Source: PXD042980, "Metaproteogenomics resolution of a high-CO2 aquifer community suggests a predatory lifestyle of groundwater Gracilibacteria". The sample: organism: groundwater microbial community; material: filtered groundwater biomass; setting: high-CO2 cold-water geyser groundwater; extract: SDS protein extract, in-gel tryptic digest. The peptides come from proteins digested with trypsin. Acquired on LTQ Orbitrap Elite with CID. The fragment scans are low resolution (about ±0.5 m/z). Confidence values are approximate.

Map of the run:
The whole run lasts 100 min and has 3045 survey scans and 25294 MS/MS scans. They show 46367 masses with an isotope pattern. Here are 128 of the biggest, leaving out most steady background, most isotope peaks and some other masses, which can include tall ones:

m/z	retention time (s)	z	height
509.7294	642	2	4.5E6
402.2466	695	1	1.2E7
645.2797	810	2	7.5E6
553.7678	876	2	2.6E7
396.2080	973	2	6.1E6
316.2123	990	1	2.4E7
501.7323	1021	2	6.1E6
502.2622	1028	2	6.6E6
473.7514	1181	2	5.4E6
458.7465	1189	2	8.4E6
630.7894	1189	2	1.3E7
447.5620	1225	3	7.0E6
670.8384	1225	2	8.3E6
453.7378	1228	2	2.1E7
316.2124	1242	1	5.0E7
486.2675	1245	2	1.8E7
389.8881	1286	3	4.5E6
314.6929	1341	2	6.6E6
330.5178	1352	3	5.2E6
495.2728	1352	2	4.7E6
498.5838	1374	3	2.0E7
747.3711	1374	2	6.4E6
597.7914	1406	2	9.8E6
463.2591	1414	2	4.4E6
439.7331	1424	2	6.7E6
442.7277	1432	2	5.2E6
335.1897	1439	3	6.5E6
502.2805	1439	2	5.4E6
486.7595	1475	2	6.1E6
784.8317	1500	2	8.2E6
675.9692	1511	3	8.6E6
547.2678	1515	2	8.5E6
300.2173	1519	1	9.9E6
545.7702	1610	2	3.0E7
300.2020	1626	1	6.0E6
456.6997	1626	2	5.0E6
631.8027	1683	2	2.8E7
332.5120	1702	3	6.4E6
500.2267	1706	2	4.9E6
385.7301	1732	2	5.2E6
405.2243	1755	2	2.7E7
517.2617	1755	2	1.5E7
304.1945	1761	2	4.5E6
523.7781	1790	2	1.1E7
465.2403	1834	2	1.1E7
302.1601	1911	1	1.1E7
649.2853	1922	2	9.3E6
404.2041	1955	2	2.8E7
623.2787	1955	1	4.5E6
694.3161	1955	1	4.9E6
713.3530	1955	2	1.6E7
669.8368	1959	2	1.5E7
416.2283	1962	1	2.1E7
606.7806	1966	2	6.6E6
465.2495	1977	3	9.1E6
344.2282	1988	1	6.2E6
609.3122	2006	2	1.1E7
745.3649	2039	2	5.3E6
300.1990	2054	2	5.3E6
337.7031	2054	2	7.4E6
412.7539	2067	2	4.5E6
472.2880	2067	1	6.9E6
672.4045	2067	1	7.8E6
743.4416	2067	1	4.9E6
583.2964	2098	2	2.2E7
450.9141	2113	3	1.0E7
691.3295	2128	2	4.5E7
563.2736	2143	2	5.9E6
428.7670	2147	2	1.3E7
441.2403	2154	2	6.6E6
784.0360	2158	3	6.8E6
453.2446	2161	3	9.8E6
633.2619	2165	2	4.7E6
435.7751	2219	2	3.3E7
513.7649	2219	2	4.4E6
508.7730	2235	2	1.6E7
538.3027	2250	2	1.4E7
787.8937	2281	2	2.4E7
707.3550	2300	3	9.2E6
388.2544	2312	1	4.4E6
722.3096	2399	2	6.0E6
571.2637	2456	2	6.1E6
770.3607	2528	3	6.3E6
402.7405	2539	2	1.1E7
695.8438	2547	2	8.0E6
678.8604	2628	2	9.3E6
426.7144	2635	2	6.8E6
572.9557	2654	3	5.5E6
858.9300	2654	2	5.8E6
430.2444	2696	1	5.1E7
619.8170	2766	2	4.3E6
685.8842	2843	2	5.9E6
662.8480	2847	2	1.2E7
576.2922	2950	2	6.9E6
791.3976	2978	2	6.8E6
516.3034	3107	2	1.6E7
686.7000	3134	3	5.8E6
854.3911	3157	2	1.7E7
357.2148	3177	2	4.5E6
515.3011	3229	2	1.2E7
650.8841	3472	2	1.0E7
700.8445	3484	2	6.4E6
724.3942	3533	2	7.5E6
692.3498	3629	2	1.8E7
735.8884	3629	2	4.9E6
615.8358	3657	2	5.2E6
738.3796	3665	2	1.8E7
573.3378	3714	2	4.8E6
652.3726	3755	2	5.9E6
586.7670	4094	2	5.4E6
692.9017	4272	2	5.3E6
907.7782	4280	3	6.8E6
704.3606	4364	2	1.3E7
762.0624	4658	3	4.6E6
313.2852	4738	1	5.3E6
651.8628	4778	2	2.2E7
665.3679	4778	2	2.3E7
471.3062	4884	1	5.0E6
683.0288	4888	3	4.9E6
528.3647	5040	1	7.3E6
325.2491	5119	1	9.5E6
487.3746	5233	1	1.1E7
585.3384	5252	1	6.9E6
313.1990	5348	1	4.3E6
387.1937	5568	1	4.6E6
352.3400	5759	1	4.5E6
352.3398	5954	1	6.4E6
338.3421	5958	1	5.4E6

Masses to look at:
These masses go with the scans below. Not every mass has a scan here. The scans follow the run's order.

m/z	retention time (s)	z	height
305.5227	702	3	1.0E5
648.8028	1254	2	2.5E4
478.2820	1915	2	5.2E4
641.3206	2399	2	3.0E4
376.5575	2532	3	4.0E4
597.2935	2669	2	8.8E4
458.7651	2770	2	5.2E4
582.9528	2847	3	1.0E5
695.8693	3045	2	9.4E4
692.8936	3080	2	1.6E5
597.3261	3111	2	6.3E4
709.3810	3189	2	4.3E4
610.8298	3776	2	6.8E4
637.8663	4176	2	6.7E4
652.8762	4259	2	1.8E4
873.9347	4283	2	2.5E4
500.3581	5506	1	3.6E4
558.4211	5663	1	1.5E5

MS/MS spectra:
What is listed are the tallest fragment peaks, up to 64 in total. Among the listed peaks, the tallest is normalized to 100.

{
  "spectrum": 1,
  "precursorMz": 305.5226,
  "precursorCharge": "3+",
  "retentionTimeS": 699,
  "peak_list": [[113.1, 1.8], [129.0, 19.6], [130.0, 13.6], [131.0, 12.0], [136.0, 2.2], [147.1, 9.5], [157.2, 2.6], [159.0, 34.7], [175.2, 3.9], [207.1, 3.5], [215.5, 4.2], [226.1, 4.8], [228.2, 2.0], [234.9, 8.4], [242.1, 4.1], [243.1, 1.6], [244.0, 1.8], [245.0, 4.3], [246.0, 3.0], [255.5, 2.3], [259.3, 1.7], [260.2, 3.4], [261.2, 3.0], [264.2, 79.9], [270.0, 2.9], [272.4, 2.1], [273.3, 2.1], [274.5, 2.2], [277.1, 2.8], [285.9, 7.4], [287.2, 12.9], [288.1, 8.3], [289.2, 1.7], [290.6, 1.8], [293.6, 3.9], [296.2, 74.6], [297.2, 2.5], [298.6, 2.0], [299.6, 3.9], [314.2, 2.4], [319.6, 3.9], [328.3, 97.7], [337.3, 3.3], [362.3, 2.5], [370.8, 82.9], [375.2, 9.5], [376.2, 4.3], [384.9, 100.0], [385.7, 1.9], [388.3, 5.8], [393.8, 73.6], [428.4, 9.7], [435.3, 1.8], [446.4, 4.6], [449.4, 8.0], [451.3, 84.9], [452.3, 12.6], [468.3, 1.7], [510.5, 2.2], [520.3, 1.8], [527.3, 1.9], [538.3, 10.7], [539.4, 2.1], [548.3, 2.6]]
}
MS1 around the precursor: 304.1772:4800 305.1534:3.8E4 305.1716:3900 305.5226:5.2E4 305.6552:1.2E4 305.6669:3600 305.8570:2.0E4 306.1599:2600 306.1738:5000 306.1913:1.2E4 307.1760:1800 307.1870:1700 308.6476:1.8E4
Explained peaks: 129.0 y1-H2O; 147.1 y1; 159.0 W immonium; 226.1 b2; 260.2 y2; 296.2 b3-NH3; 328.3 b5^2+; 384.9 b6^2+; 393.8 y6^2+; 428.4 y3-H2O; 446.4 y3
Best hit: KPSRWLK (80%); or something else (20%)

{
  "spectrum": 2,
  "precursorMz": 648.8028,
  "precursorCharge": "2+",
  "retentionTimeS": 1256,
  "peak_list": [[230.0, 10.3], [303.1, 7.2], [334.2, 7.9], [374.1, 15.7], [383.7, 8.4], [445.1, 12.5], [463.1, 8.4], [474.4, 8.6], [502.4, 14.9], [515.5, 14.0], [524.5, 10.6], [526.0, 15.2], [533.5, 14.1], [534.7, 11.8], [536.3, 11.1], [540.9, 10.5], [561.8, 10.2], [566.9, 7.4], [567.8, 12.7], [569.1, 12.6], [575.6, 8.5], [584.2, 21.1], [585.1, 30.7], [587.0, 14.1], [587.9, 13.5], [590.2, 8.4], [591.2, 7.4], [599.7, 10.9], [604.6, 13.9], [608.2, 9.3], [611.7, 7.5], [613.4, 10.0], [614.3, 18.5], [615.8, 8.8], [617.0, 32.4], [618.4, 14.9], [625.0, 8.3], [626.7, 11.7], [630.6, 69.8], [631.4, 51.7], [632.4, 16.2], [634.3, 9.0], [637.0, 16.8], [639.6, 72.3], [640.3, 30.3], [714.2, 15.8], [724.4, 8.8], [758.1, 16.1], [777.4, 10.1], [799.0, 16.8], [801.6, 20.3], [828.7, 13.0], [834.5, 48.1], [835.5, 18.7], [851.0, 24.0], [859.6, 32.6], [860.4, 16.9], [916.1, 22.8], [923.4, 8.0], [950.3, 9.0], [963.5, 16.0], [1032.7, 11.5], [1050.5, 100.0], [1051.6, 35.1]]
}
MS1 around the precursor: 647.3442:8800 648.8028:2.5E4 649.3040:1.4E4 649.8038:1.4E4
Explained peaks: 303.1 y2; 334.2 b3; 374.1 y3; 463.1 b4; 502.4 y4; 526.0 y9^2+; 613.4 y5-NH3; 630.6 y5; 639.6 parent-H2O^2+; 777.4 y6; 834.5 y7; 835.5 y7 M+1; 923.4 b8; 963.5 y8; 1050.5 y9; 1051.6 y9 M+1
Best hit: VM(+15.99)SEGFQQAQR (99%)

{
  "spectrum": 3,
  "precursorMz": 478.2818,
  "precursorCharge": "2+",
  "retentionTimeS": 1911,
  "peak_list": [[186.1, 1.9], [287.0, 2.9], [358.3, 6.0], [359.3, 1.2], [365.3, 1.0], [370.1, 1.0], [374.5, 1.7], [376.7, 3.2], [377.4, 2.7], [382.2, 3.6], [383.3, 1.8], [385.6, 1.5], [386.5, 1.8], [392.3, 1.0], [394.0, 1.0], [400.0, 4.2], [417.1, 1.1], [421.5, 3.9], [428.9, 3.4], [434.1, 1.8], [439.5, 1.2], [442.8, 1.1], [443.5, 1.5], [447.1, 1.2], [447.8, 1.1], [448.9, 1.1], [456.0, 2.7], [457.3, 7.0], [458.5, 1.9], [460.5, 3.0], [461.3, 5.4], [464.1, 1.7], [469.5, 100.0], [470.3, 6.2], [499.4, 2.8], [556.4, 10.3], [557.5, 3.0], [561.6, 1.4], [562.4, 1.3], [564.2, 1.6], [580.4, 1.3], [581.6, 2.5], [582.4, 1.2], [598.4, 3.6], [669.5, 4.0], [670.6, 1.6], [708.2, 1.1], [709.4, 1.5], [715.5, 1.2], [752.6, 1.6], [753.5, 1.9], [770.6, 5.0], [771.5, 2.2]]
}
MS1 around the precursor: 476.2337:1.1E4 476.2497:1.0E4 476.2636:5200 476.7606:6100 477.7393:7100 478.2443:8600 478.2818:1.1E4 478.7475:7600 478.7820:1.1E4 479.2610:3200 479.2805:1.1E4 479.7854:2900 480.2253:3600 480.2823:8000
Explained peaks: 358.3 y4; 359.3 y4 M+1; 382.2 b4-H2O; 457.3 y5; 469.5 parent-H2O^2+; 499.4 b5; 556.4 y6; 557.5 y6 M+1; 598.4 b6; 669.5 y7; 670.6 y7 M+1; 770.6 y8; 771.5 y8 M+1
Best hit: ANTLVVPGGK (75%); or ANTIVVPGGK (25%)
These differ only by I and L, which have the same mass.

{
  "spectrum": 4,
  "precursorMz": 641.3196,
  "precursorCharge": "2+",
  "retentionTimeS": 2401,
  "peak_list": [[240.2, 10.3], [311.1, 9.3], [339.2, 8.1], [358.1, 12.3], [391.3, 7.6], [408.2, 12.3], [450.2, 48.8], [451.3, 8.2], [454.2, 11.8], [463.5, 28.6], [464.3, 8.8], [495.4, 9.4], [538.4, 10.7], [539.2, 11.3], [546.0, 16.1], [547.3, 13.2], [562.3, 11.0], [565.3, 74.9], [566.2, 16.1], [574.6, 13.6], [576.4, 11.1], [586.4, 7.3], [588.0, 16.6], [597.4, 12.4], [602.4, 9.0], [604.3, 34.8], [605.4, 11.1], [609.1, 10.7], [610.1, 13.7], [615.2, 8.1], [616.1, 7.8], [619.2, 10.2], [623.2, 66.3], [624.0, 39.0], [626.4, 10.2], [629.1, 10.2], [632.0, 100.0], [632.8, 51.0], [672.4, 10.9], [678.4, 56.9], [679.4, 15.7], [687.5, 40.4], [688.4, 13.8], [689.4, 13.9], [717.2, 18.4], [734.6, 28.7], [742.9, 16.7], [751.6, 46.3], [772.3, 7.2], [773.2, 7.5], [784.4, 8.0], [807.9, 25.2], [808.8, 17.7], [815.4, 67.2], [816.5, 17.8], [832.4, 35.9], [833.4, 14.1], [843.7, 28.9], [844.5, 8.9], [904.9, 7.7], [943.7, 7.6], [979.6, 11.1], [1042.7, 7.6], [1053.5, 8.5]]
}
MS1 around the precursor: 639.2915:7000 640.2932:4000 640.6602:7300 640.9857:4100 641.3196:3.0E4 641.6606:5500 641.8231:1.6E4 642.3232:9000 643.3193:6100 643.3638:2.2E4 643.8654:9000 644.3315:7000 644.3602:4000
Explained peaks: 240.2 b2; 311.1 a3; 339.2 b3; 450.2 y3; 451.3 y3 M+1; 547.3 y4-H2O; 565.3 y4; 566.2 y4 M+1; 604.3 b5; 605.4 b5 M+1; 632.0 parent-H2O^2+; 678.4 y5; 679.4 y5 M+1; 689.4 a6; 815.4 y6; 816.5 y6 M+1; 832.4 b7; 833.4 b7 M+1; 943.7 y7; 1042.7 y8
Best hit: (-17.03)-QQVQHIDFQR (99%)

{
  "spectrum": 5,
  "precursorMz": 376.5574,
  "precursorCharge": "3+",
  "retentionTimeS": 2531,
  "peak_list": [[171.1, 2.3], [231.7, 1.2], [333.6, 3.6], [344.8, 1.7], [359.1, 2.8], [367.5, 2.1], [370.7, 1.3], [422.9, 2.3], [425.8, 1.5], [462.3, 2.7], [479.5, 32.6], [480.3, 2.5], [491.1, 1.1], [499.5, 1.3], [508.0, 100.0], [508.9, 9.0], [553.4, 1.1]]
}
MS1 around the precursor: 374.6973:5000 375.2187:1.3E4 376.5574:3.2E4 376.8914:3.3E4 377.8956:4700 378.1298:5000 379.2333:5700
Explained peaks: 171.1 b2; 422.9 y7^2+; 462.3 y4; 479.5 y8^2+; 508.0 y9^2+
Best hit: LGLRPEPFAK (99%)

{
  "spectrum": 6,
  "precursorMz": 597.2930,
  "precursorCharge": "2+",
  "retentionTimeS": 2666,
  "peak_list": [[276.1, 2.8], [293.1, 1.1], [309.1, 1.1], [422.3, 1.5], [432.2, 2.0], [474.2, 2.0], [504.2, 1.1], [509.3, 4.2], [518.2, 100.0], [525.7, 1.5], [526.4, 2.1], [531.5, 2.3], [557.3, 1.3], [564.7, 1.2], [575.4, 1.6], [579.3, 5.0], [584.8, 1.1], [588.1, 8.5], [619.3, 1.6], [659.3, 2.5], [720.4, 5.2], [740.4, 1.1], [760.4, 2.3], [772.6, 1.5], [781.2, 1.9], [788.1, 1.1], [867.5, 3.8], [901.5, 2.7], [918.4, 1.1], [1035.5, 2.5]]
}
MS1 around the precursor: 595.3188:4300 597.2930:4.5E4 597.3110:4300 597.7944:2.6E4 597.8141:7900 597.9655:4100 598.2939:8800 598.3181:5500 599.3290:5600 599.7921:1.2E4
Explained peaks: 276.1 y2; 509.3 y9-H2O^2+; 518.2 y9^2+; 588.1 parent-H2O^2+; 720.4 y6; 867.5 y7; 1035.5 y9
Best hit: SAPAFTDLDTR (99%)

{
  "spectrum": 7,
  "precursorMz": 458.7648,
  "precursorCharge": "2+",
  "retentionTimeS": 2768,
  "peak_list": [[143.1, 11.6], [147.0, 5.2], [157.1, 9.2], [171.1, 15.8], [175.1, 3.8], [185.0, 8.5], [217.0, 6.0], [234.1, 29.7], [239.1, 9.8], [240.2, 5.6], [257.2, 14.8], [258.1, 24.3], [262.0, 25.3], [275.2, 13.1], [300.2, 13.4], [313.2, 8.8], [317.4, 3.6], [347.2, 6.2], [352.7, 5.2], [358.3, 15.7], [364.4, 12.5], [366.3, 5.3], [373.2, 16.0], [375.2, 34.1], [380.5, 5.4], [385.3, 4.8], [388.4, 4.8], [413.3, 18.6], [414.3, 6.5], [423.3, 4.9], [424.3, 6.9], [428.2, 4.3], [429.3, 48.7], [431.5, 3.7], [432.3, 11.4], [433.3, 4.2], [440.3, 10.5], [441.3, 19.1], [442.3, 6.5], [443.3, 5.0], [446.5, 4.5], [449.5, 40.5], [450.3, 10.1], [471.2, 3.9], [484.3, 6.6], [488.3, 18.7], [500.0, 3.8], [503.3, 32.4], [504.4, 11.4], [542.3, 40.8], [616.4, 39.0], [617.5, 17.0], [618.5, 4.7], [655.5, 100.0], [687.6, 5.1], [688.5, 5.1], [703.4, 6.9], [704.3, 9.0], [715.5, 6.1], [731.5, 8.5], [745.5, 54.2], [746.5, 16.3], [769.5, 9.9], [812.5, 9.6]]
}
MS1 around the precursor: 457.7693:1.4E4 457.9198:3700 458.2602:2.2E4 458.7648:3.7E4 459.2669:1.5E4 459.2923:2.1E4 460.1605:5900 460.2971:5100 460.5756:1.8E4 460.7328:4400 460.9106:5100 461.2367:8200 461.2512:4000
Explained peaks: 157.1 y1-H2O; 175.1 y1; 262.0 y2; 300.2 b3; 358.3 y3-NH3; 373.2 y6^2+; 375.2 y3; 385.3 a4; 413.3 b4; 414.3 b4 M+1; 449.5 parent-H2O^2+; 542.3 b5; 655.5 b6; 745.5 y6; 746.5 y6 M+1
Best hit: NGKLELSR (55%); or LWEILSR (30%); or something else (15%)
Another sequence also explains some of the peaks.

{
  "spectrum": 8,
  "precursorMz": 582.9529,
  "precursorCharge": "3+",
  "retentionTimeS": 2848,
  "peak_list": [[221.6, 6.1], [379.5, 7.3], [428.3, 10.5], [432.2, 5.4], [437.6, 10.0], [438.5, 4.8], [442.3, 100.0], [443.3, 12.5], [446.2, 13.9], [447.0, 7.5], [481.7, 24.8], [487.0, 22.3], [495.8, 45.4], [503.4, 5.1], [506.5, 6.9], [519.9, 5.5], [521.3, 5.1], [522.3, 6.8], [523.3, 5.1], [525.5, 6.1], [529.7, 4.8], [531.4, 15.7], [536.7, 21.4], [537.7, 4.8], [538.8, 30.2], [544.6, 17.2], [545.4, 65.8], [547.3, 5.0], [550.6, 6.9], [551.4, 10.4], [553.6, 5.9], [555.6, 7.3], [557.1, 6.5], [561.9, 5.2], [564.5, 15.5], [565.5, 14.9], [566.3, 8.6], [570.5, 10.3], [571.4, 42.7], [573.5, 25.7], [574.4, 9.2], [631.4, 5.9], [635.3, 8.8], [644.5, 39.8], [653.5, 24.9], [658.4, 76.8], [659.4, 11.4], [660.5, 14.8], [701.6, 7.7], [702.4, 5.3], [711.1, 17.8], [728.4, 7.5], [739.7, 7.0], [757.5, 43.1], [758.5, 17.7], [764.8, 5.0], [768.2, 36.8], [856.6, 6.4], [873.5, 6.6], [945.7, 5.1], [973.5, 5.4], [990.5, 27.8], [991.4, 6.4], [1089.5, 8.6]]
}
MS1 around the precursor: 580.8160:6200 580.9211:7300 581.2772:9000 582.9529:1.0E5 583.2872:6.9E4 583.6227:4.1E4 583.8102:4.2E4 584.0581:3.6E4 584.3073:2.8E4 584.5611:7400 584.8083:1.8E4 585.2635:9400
Explained peaks: 379.5 y7^2+; 428.3 b4; 442.3 y4; 443.3 y4 M+1; 446.2 b7^2+; 495.8 b8^2+; 545.4 b9^2+; 571.4 y5; 644.5 b11-H2O^2+; 653.5 b11^2+; 658.4 y6; 659.4 y6 M+1; 660.5 y11^2+; 711.1 y12^2+; 728.4 b6; 757.5 y7; 768.2 y13^2+; 856.6 y8; 873.5 b7-H2O; 990.5 b8; 991.4 b8 M+1; 1089.5 b9
Best hit: DPNTYHYVVSEPLGR (99%)

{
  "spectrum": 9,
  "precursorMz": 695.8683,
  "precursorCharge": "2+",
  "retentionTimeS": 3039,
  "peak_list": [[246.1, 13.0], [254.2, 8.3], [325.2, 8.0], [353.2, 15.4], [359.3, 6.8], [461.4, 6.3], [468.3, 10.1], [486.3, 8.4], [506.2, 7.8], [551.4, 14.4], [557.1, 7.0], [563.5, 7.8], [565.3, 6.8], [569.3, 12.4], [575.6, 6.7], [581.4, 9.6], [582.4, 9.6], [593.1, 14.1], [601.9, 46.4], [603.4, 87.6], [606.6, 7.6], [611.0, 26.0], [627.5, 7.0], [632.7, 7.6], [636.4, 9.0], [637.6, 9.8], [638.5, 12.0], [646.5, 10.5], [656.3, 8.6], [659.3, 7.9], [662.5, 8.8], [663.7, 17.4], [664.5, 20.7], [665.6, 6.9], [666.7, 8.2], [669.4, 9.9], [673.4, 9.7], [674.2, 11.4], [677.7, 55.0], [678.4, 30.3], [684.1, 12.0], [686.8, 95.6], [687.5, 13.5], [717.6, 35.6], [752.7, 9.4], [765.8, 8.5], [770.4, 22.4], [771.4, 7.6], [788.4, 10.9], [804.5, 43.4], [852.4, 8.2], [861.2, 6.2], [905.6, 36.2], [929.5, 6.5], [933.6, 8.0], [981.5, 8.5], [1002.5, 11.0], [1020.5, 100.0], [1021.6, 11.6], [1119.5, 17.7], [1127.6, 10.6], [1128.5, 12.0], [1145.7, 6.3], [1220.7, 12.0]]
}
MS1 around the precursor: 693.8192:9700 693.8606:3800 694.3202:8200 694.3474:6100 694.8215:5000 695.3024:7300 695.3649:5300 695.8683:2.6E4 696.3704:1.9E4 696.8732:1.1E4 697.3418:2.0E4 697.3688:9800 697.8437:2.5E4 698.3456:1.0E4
Explained peaks: 246.1 y2; 254.2 b3-H2O; 353.2 b4-H2O; 468.3 b5-H2O; 486.3 b5; 506.2 y4; 569.3 b6-H2O; 601.9 y11-H2O^2+; 603.4 y5; 611.0 y11^2+; 637.6 y12-H2O^2+; 646.5 y12^2+; 686.8 parent-H2O^2+; 717.6 y6; 770.4 b8-H2O; 788.4 b8; 804.5 y7; 905.6 y8; 1002.5 y9-H2O; 1020.5 y9; 1021.6 y9 M+1; 1119.5 y10; 1127.6 b11-H2O; 1128.5 b11-NH3; 1145.7 b11; 1220.7 y11
Best hit: VATVDTSNPFIAR (99%)

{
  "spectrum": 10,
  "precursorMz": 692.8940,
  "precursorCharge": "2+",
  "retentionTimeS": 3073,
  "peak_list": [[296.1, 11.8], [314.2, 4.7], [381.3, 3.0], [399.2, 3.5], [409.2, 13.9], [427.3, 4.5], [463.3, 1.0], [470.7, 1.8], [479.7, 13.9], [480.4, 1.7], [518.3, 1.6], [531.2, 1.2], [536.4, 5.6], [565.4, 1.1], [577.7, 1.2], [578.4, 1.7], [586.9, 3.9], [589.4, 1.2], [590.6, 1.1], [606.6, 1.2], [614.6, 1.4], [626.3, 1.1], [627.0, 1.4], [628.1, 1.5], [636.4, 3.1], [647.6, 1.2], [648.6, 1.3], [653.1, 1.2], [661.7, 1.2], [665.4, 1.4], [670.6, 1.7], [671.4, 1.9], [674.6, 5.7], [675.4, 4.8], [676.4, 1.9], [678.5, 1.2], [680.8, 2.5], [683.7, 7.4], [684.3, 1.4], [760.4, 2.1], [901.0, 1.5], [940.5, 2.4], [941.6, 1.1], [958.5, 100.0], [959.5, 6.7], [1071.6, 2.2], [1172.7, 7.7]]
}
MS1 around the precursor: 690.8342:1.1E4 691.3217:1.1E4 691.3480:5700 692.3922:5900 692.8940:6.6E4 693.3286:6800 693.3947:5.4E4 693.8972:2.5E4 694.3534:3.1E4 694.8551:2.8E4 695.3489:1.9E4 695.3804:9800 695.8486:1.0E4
Explained peaks: -
Best hit: unknown

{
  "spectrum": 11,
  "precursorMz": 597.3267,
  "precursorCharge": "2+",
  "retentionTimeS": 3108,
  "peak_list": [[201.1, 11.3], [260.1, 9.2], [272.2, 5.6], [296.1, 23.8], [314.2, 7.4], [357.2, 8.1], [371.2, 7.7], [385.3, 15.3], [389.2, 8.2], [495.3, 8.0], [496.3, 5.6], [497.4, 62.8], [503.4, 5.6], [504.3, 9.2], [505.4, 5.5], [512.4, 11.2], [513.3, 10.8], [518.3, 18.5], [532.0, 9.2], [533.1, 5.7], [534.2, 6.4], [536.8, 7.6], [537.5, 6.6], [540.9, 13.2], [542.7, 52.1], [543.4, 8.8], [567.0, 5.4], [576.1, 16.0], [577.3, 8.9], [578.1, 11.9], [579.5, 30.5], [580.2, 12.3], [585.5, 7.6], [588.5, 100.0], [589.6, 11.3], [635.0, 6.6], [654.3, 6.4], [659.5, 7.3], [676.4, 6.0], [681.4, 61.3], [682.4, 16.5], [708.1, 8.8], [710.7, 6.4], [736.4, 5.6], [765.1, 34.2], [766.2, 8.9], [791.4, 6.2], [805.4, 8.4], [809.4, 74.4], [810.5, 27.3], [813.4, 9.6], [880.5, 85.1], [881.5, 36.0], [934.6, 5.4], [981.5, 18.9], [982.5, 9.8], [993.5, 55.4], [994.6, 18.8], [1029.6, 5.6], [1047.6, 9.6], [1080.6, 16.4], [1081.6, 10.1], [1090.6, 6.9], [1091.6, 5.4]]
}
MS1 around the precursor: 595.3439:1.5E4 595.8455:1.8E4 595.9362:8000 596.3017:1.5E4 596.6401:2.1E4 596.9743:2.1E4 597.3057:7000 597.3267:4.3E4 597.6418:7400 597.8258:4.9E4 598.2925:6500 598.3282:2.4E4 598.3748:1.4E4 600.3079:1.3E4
Explained peaks: 201.1 b2; 260.1 y2; 314.2 b3; 357.2 a4; 371.2 y3-H2O; 385.3 b4; 389.2 y3; 495.3 b5-H2O; 497.4 y8^2+; 513.3 b5; 518.3 y4; 532.0 y9-H2O^2+; 540.9 y9^2+; 588.5 parent-H2O^2+; 659.5 b6-NH3; 676.4 b6; 681.4 y5; 682.4 y5 M+1; 791.4 y6-H2O; 805.4 b7; 809.4 y6; 810.5 y6 M+1; 880.5 y7; 881.5 y7 M+1; 993.5 y8; 994.6 y8 M+1; 1029.6 b9-H2O; 1047.6 b9; 1080.6 y9; 1081.6 y9 M+1
Best hit: LSLAQYEELK (99%)

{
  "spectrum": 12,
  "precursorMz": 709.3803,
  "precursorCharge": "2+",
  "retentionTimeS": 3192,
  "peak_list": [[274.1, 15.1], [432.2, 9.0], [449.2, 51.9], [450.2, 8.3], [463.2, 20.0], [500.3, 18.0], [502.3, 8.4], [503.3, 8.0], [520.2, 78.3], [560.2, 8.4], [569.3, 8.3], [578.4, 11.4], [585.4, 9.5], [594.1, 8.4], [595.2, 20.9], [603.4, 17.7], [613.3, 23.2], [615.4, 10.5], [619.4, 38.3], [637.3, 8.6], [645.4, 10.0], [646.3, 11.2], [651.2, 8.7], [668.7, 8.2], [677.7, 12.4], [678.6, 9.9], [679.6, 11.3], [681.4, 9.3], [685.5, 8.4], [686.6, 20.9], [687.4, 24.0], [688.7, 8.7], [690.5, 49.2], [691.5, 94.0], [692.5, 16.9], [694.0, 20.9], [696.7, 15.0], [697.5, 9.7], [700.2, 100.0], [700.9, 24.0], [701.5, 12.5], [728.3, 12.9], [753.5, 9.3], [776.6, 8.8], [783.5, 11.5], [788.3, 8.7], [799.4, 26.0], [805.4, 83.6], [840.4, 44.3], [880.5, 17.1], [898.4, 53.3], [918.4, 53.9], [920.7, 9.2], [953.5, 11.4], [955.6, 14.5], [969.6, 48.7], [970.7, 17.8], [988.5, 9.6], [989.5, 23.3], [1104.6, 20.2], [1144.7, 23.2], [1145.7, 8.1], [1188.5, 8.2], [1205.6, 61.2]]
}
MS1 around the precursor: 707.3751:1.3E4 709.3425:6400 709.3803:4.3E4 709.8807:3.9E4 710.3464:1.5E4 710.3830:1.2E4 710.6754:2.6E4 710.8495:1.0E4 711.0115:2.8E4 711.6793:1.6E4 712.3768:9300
Explained peaks: 463.2 y4; 500.3 b5; 520.2 y5; 585.4 a6; 595.2 b6-H2O; 603.4 y12^2+; 613.3 b6; 619.4 y6; 690.5 y7; 700.2 parent-H2O^2+; 728.3 b7; 799.4 b8; 805.4 y8; 880.5 b9-H2O; 898.4 b9; 918.4 y9; 955.6 b10; 989.5 y10; 1104.6 y11; 1205.6 y12
Best hit: VITDALDAVGNTTK (99%)

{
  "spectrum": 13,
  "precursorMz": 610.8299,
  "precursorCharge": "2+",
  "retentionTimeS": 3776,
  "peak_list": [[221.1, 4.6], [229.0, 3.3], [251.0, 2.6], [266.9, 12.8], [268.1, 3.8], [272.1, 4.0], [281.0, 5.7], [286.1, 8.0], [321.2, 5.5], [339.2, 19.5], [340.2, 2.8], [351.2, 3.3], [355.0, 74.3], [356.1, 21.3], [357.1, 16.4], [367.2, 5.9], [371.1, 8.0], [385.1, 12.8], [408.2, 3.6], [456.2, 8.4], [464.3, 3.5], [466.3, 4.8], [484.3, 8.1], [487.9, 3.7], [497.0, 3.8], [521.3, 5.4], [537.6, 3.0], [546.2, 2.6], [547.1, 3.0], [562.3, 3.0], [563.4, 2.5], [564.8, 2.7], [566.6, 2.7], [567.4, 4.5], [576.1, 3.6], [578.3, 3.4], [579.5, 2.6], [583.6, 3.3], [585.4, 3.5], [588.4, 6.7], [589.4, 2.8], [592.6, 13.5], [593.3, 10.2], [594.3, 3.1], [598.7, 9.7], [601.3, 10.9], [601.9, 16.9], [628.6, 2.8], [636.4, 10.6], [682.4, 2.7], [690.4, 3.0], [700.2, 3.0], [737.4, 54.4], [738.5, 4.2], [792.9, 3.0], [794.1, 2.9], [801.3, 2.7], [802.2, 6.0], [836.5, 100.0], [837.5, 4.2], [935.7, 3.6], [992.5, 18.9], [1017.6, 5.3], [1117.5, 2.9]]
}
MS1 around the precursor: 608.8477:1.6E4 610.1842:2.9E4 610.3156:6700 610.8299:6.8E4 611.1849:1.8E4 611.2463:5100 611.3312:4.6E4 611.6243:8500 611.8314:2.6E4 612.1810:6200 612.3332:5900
Explained peaks: 229.0 b2; 286.1 b3; 351.2 y3; 367.2 b4-H2O; 385.1 b4; 408.2 y4; 456.2 a5; 466.3 b5-H2O; 484.3 b5; 521.3 y5; 585.4 b6; 601.9 parent-H2O^2+; 636.4 y6; 682.4 b7-H2O; 737.4 y7; 738.5 y7 M+1; 836.5 y8; 837.5 y8 M+1; 935.7 y9; 992.5 y10; 1017.6 b10
Best hit: LDGVVTDLGFGK (99%)

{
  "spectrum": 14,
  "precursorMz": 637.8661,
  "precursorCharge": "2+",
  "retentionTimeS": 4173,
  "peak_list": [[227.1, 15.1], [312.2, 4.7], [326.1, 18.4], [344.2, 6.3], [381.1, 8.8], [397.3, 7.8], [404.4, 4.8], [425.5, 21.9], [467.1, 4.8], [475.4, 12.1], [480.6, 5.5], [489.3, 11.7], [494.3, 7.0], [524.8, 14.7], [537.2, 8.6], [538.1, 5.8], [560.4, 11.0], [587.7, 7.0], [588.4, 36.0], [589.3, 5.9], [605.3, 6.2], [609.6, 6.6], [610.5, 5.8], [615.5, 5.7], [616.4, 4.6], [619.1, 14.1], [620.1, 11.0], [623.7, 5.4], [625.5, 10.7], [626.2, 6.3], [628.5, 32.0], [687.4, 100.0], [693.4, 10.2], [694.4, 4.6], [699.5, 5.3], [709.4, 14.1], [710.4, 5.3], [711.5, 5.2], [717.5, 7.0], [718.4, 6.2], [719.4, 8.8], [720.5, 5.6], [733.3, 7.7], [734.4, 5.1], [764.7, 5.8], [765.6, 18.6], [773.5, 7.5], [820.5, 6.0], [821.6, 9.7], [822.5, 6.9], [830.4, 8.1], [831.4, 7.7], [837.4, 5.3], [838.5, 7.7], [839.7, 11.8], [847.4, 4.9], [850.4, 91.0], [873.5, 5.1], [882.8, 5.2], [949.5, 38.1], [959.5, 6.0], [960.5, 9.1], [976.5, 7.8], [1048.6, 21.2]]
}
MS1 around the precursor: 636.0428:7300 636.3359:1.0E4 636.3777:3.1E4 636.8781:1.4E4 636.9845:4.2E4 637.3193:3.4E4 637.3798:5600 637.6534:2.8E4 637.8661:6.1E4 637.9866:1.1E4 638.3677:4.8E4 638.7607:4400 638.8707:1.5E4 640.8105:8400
Explained peaks: 227.1 b2; 326.1 b3; 344.2 y5^2+; 397.3 a4; 425.5 b4 or y6^2+; 475.4 y7^2+; 524.8 y8^2+; 560.4 a5; 588.4 b5; 589.3 b5 M+1; 628.5 parent-H2O^2+; 687.4 y5; 850.4 y6; 949.5 y7; 1048.6 y8
Best hit: LLVVYPWTQR (80%); or something else (20%)

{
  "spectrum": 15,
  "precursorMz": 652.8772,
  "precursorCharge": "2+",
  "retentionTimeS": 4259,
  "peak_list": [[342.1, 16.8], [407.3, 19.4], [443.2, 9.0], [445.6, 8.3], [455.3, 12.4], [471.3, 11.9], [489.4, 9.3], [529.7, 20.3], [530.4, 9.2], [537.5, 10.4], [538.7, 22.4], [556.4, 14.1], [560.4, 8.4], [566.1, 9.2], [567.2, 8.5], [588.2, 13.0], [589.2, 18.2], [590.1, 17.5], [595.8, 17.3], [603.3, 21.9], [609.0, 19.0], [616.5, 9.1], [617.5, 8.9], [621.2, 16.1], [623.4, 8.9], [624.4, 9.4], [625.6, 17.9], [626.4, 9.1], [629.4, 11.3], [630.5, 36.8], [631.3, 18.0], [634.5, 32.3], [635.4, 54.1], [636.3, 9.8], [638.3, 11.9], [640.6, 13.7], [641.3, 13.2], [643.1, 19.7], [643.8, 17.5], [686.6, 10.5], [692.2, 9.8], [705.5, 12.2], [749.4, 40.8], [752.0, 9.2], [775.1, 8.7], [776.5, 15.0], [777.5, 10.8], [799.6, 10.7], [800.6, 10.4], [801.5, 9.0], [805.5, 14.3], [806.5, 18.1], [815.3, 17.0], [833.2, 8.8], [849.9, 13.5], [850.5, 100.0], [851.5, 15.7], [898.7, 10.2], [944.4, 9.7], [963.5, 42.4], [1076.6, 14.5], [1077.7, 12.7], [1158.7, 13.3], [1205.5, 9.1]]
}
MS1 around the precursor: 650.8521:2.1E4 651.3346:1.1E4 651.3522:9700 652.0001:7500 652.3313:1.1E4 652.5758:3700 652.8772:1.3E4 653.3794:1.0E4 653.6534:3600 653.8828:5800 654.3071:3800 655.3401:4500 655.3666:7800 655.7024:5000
Explained peaks: 342.1 b3; 407.3 y3; 455.3 b4; 556.4 b5; 635.4 y5; 636.3 y5 M+1; 643.8 parent-H2O^2+; 749.4 y6; 850.5 y7; 851.5 y7 M+1; 963.5 y8; 1076.6 y9; 1158.7 b10
Best hit: LDIITNEVFIK (99%)

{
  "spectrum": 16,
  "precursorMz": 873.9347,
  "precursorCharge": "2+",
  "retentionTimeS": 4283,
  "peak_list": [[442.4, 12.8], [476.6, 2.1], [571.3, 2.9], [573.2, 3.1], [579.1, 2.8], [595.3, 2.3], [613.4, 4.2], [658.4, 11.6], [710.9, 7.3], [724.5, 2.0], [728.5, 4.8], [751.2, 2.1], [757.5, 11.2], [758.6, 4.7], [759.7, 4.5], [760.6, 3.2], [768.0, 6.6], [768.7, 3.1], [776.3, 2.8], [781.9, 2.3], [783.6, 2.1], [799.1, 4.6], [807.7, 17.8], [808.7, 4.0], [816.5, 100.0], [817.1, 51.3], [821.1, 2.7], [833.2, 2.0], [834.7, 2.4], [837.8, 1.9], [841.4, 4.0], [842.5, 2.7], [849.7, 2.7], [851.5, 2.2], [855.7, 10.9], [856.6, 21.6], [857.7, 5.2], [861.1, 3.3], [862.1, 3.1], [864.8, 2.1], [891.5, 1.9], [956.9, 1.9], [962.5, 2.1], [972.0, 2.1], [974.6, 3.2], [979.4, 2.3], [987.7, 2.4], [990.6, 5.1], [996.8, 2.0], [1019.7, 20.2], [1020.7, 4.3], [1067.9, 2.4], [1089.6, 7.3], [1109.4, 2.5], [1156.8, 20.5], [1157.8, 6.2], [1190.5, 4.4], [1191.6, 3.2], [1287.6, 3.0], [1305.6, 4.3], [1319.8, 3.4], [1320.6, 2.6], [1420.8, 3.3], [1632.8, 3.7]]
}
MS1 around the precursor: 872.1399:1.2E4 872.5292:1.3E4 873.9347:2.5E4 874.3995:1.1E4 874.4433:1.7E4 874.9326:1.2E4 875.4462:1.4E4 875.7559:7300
Same neutral mass as scan 8, in a different charge state, but 24 min later. The peaks in common include that scan's b8, b9, y4, y5, y6, y7, y8 and y13^2+.
Explained peaks: 442.4 y4; 571.3 y5; 579.1 y10^2+; 658.4 y6; 728.5 b6; 757.5 y7; 758.6 y7 M+1; 768.0 y13^2+; 807.7 y14-H2O^2+; 816.5 y14^2+; 856.6 y8; 857.7 y8 M+1; 891.5 b7; 990.6 b8; 1019.7 y9; 1020.7 y9 M+1; 1089.6 b9; 1156.8 y10; 1157.8 y10 M+1; 1287.6 b11-H2O; 1305.6 b11; 1319.8 y11; 1320.6 y11 M+1; 1420.8 y12
Best hit: DPNTYHYVVSEPLGR (90%)

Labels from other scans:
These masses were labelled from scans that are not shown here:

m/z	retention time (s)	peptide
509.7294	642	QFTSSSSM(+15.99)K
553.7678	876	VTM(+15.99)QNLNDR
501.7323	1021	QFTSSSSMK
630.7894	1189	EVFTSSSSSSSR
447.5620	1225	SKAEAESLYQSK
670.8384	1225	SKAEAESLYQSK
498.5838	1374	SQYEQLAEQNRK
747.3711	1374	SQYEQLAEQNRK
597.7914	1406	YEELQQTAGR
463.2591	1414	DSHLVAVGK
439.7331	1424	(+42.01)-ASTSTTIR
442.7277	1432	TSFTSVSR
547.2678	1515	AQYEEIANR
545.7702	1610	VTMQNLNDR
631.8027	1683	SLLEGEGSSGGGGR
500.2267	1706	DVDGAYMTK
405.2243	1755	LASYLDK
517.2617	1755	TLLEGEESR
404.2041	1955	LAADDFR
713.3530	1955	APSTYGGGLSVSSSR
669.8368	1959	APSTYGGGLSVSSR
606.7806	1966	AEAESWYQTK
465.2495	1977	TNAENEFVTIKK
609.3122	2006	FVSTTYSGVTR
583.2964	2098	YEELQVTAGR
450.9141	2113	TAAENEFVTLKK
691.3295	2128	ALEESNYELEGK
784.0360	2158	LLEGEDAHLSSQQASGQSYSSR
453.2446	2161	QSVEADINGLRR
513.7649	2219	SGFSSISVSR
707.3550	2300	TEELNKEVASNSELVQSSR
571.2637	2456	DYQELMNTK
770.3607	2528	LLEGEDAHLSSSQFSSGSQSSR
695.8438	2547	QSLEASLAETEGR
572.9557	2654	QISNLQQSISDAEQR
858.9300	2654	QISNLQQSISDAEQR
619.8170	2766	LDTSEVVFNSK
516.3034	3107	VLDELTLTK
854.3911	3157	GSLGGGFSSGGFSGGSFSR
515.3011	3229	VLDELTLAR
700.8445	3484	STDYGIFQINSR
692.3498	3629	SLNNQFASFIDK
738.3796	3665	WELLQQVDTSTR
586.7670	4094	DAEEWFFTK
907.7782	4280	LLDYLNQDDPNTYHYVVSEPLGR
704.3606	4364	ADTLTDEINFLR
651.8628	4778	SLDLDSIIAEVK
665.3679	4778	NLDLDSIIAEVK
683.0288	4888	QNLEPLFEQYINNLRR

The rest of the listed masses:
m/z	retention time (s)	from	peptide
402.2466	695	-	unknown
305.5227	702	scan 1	KPSRWLK (uncertain)
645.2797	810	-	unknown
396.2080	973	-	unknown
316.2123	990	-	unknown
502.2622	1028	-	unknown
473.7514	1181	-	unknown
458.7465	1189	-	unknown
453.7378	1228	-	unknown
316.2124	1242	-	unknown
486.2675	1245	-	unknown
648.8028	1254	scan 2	VM(+15.99)SEGFQQAQR
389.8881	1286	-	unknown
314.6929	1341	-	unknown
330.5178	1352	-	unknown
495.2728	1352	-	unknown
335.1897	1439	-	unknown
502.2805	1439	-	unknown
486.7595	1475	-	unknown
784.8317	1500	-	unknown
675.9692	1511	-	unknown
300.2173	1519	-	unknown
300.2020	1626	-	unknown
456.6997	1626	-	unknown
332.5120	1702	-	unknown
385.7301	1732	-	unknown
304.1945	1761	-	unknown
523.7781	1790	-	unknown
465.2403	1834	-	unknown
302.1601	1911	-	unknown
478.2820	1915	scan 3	ANTLVVPGGK (I or L uncertain)
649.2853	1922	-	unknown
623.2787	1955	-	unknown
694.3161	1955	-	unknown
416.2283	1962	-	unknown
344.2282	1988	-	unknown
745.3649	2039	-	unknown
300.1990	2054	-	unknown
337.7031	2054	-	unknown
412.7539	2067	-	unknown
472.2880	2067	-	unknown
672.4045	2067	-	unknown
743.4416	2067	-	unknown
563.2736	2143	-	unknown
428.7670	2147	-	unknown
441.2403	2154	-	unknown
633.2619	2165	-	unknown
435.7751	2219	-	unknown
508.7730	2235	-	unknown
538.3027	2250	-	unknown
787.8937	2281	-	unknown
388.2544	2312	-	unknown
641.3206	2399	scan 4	(-17.03)-QQVQHIDFQR
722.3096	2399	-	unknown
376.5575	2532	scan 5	LGLRPEPFAK
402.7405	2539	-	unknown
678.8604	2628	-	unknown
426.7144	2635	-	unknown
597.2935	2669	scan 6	SAPAFTDLDTR
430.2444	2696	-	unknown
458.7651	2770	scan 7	NGKLELSR (uncertain)
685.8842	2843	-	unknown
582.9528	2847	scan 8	DPNTYHYVVSEPLGR
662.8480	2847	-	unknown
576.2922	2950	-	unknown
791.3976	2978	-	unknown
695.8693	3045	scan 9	VATVDTSNPFIAR
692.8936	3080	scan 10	unknown
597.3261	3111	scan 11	LSLAQYEELK
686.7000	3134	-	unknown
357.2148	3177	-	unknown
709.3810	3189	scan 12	VITDALDAVGNTTK
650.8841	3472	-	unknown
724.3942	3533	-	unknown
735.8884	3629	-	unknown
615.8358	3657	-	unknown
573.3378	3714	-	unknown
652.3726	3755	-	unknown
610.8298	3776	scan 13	LDGVVTDLGFGK
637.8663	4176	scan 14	LLVVYPWTQR (uncertain)
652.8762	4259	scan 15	LDIITNEVFIK
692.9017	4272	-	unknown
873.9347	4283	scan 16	DPNTYHYVVSEPLGR
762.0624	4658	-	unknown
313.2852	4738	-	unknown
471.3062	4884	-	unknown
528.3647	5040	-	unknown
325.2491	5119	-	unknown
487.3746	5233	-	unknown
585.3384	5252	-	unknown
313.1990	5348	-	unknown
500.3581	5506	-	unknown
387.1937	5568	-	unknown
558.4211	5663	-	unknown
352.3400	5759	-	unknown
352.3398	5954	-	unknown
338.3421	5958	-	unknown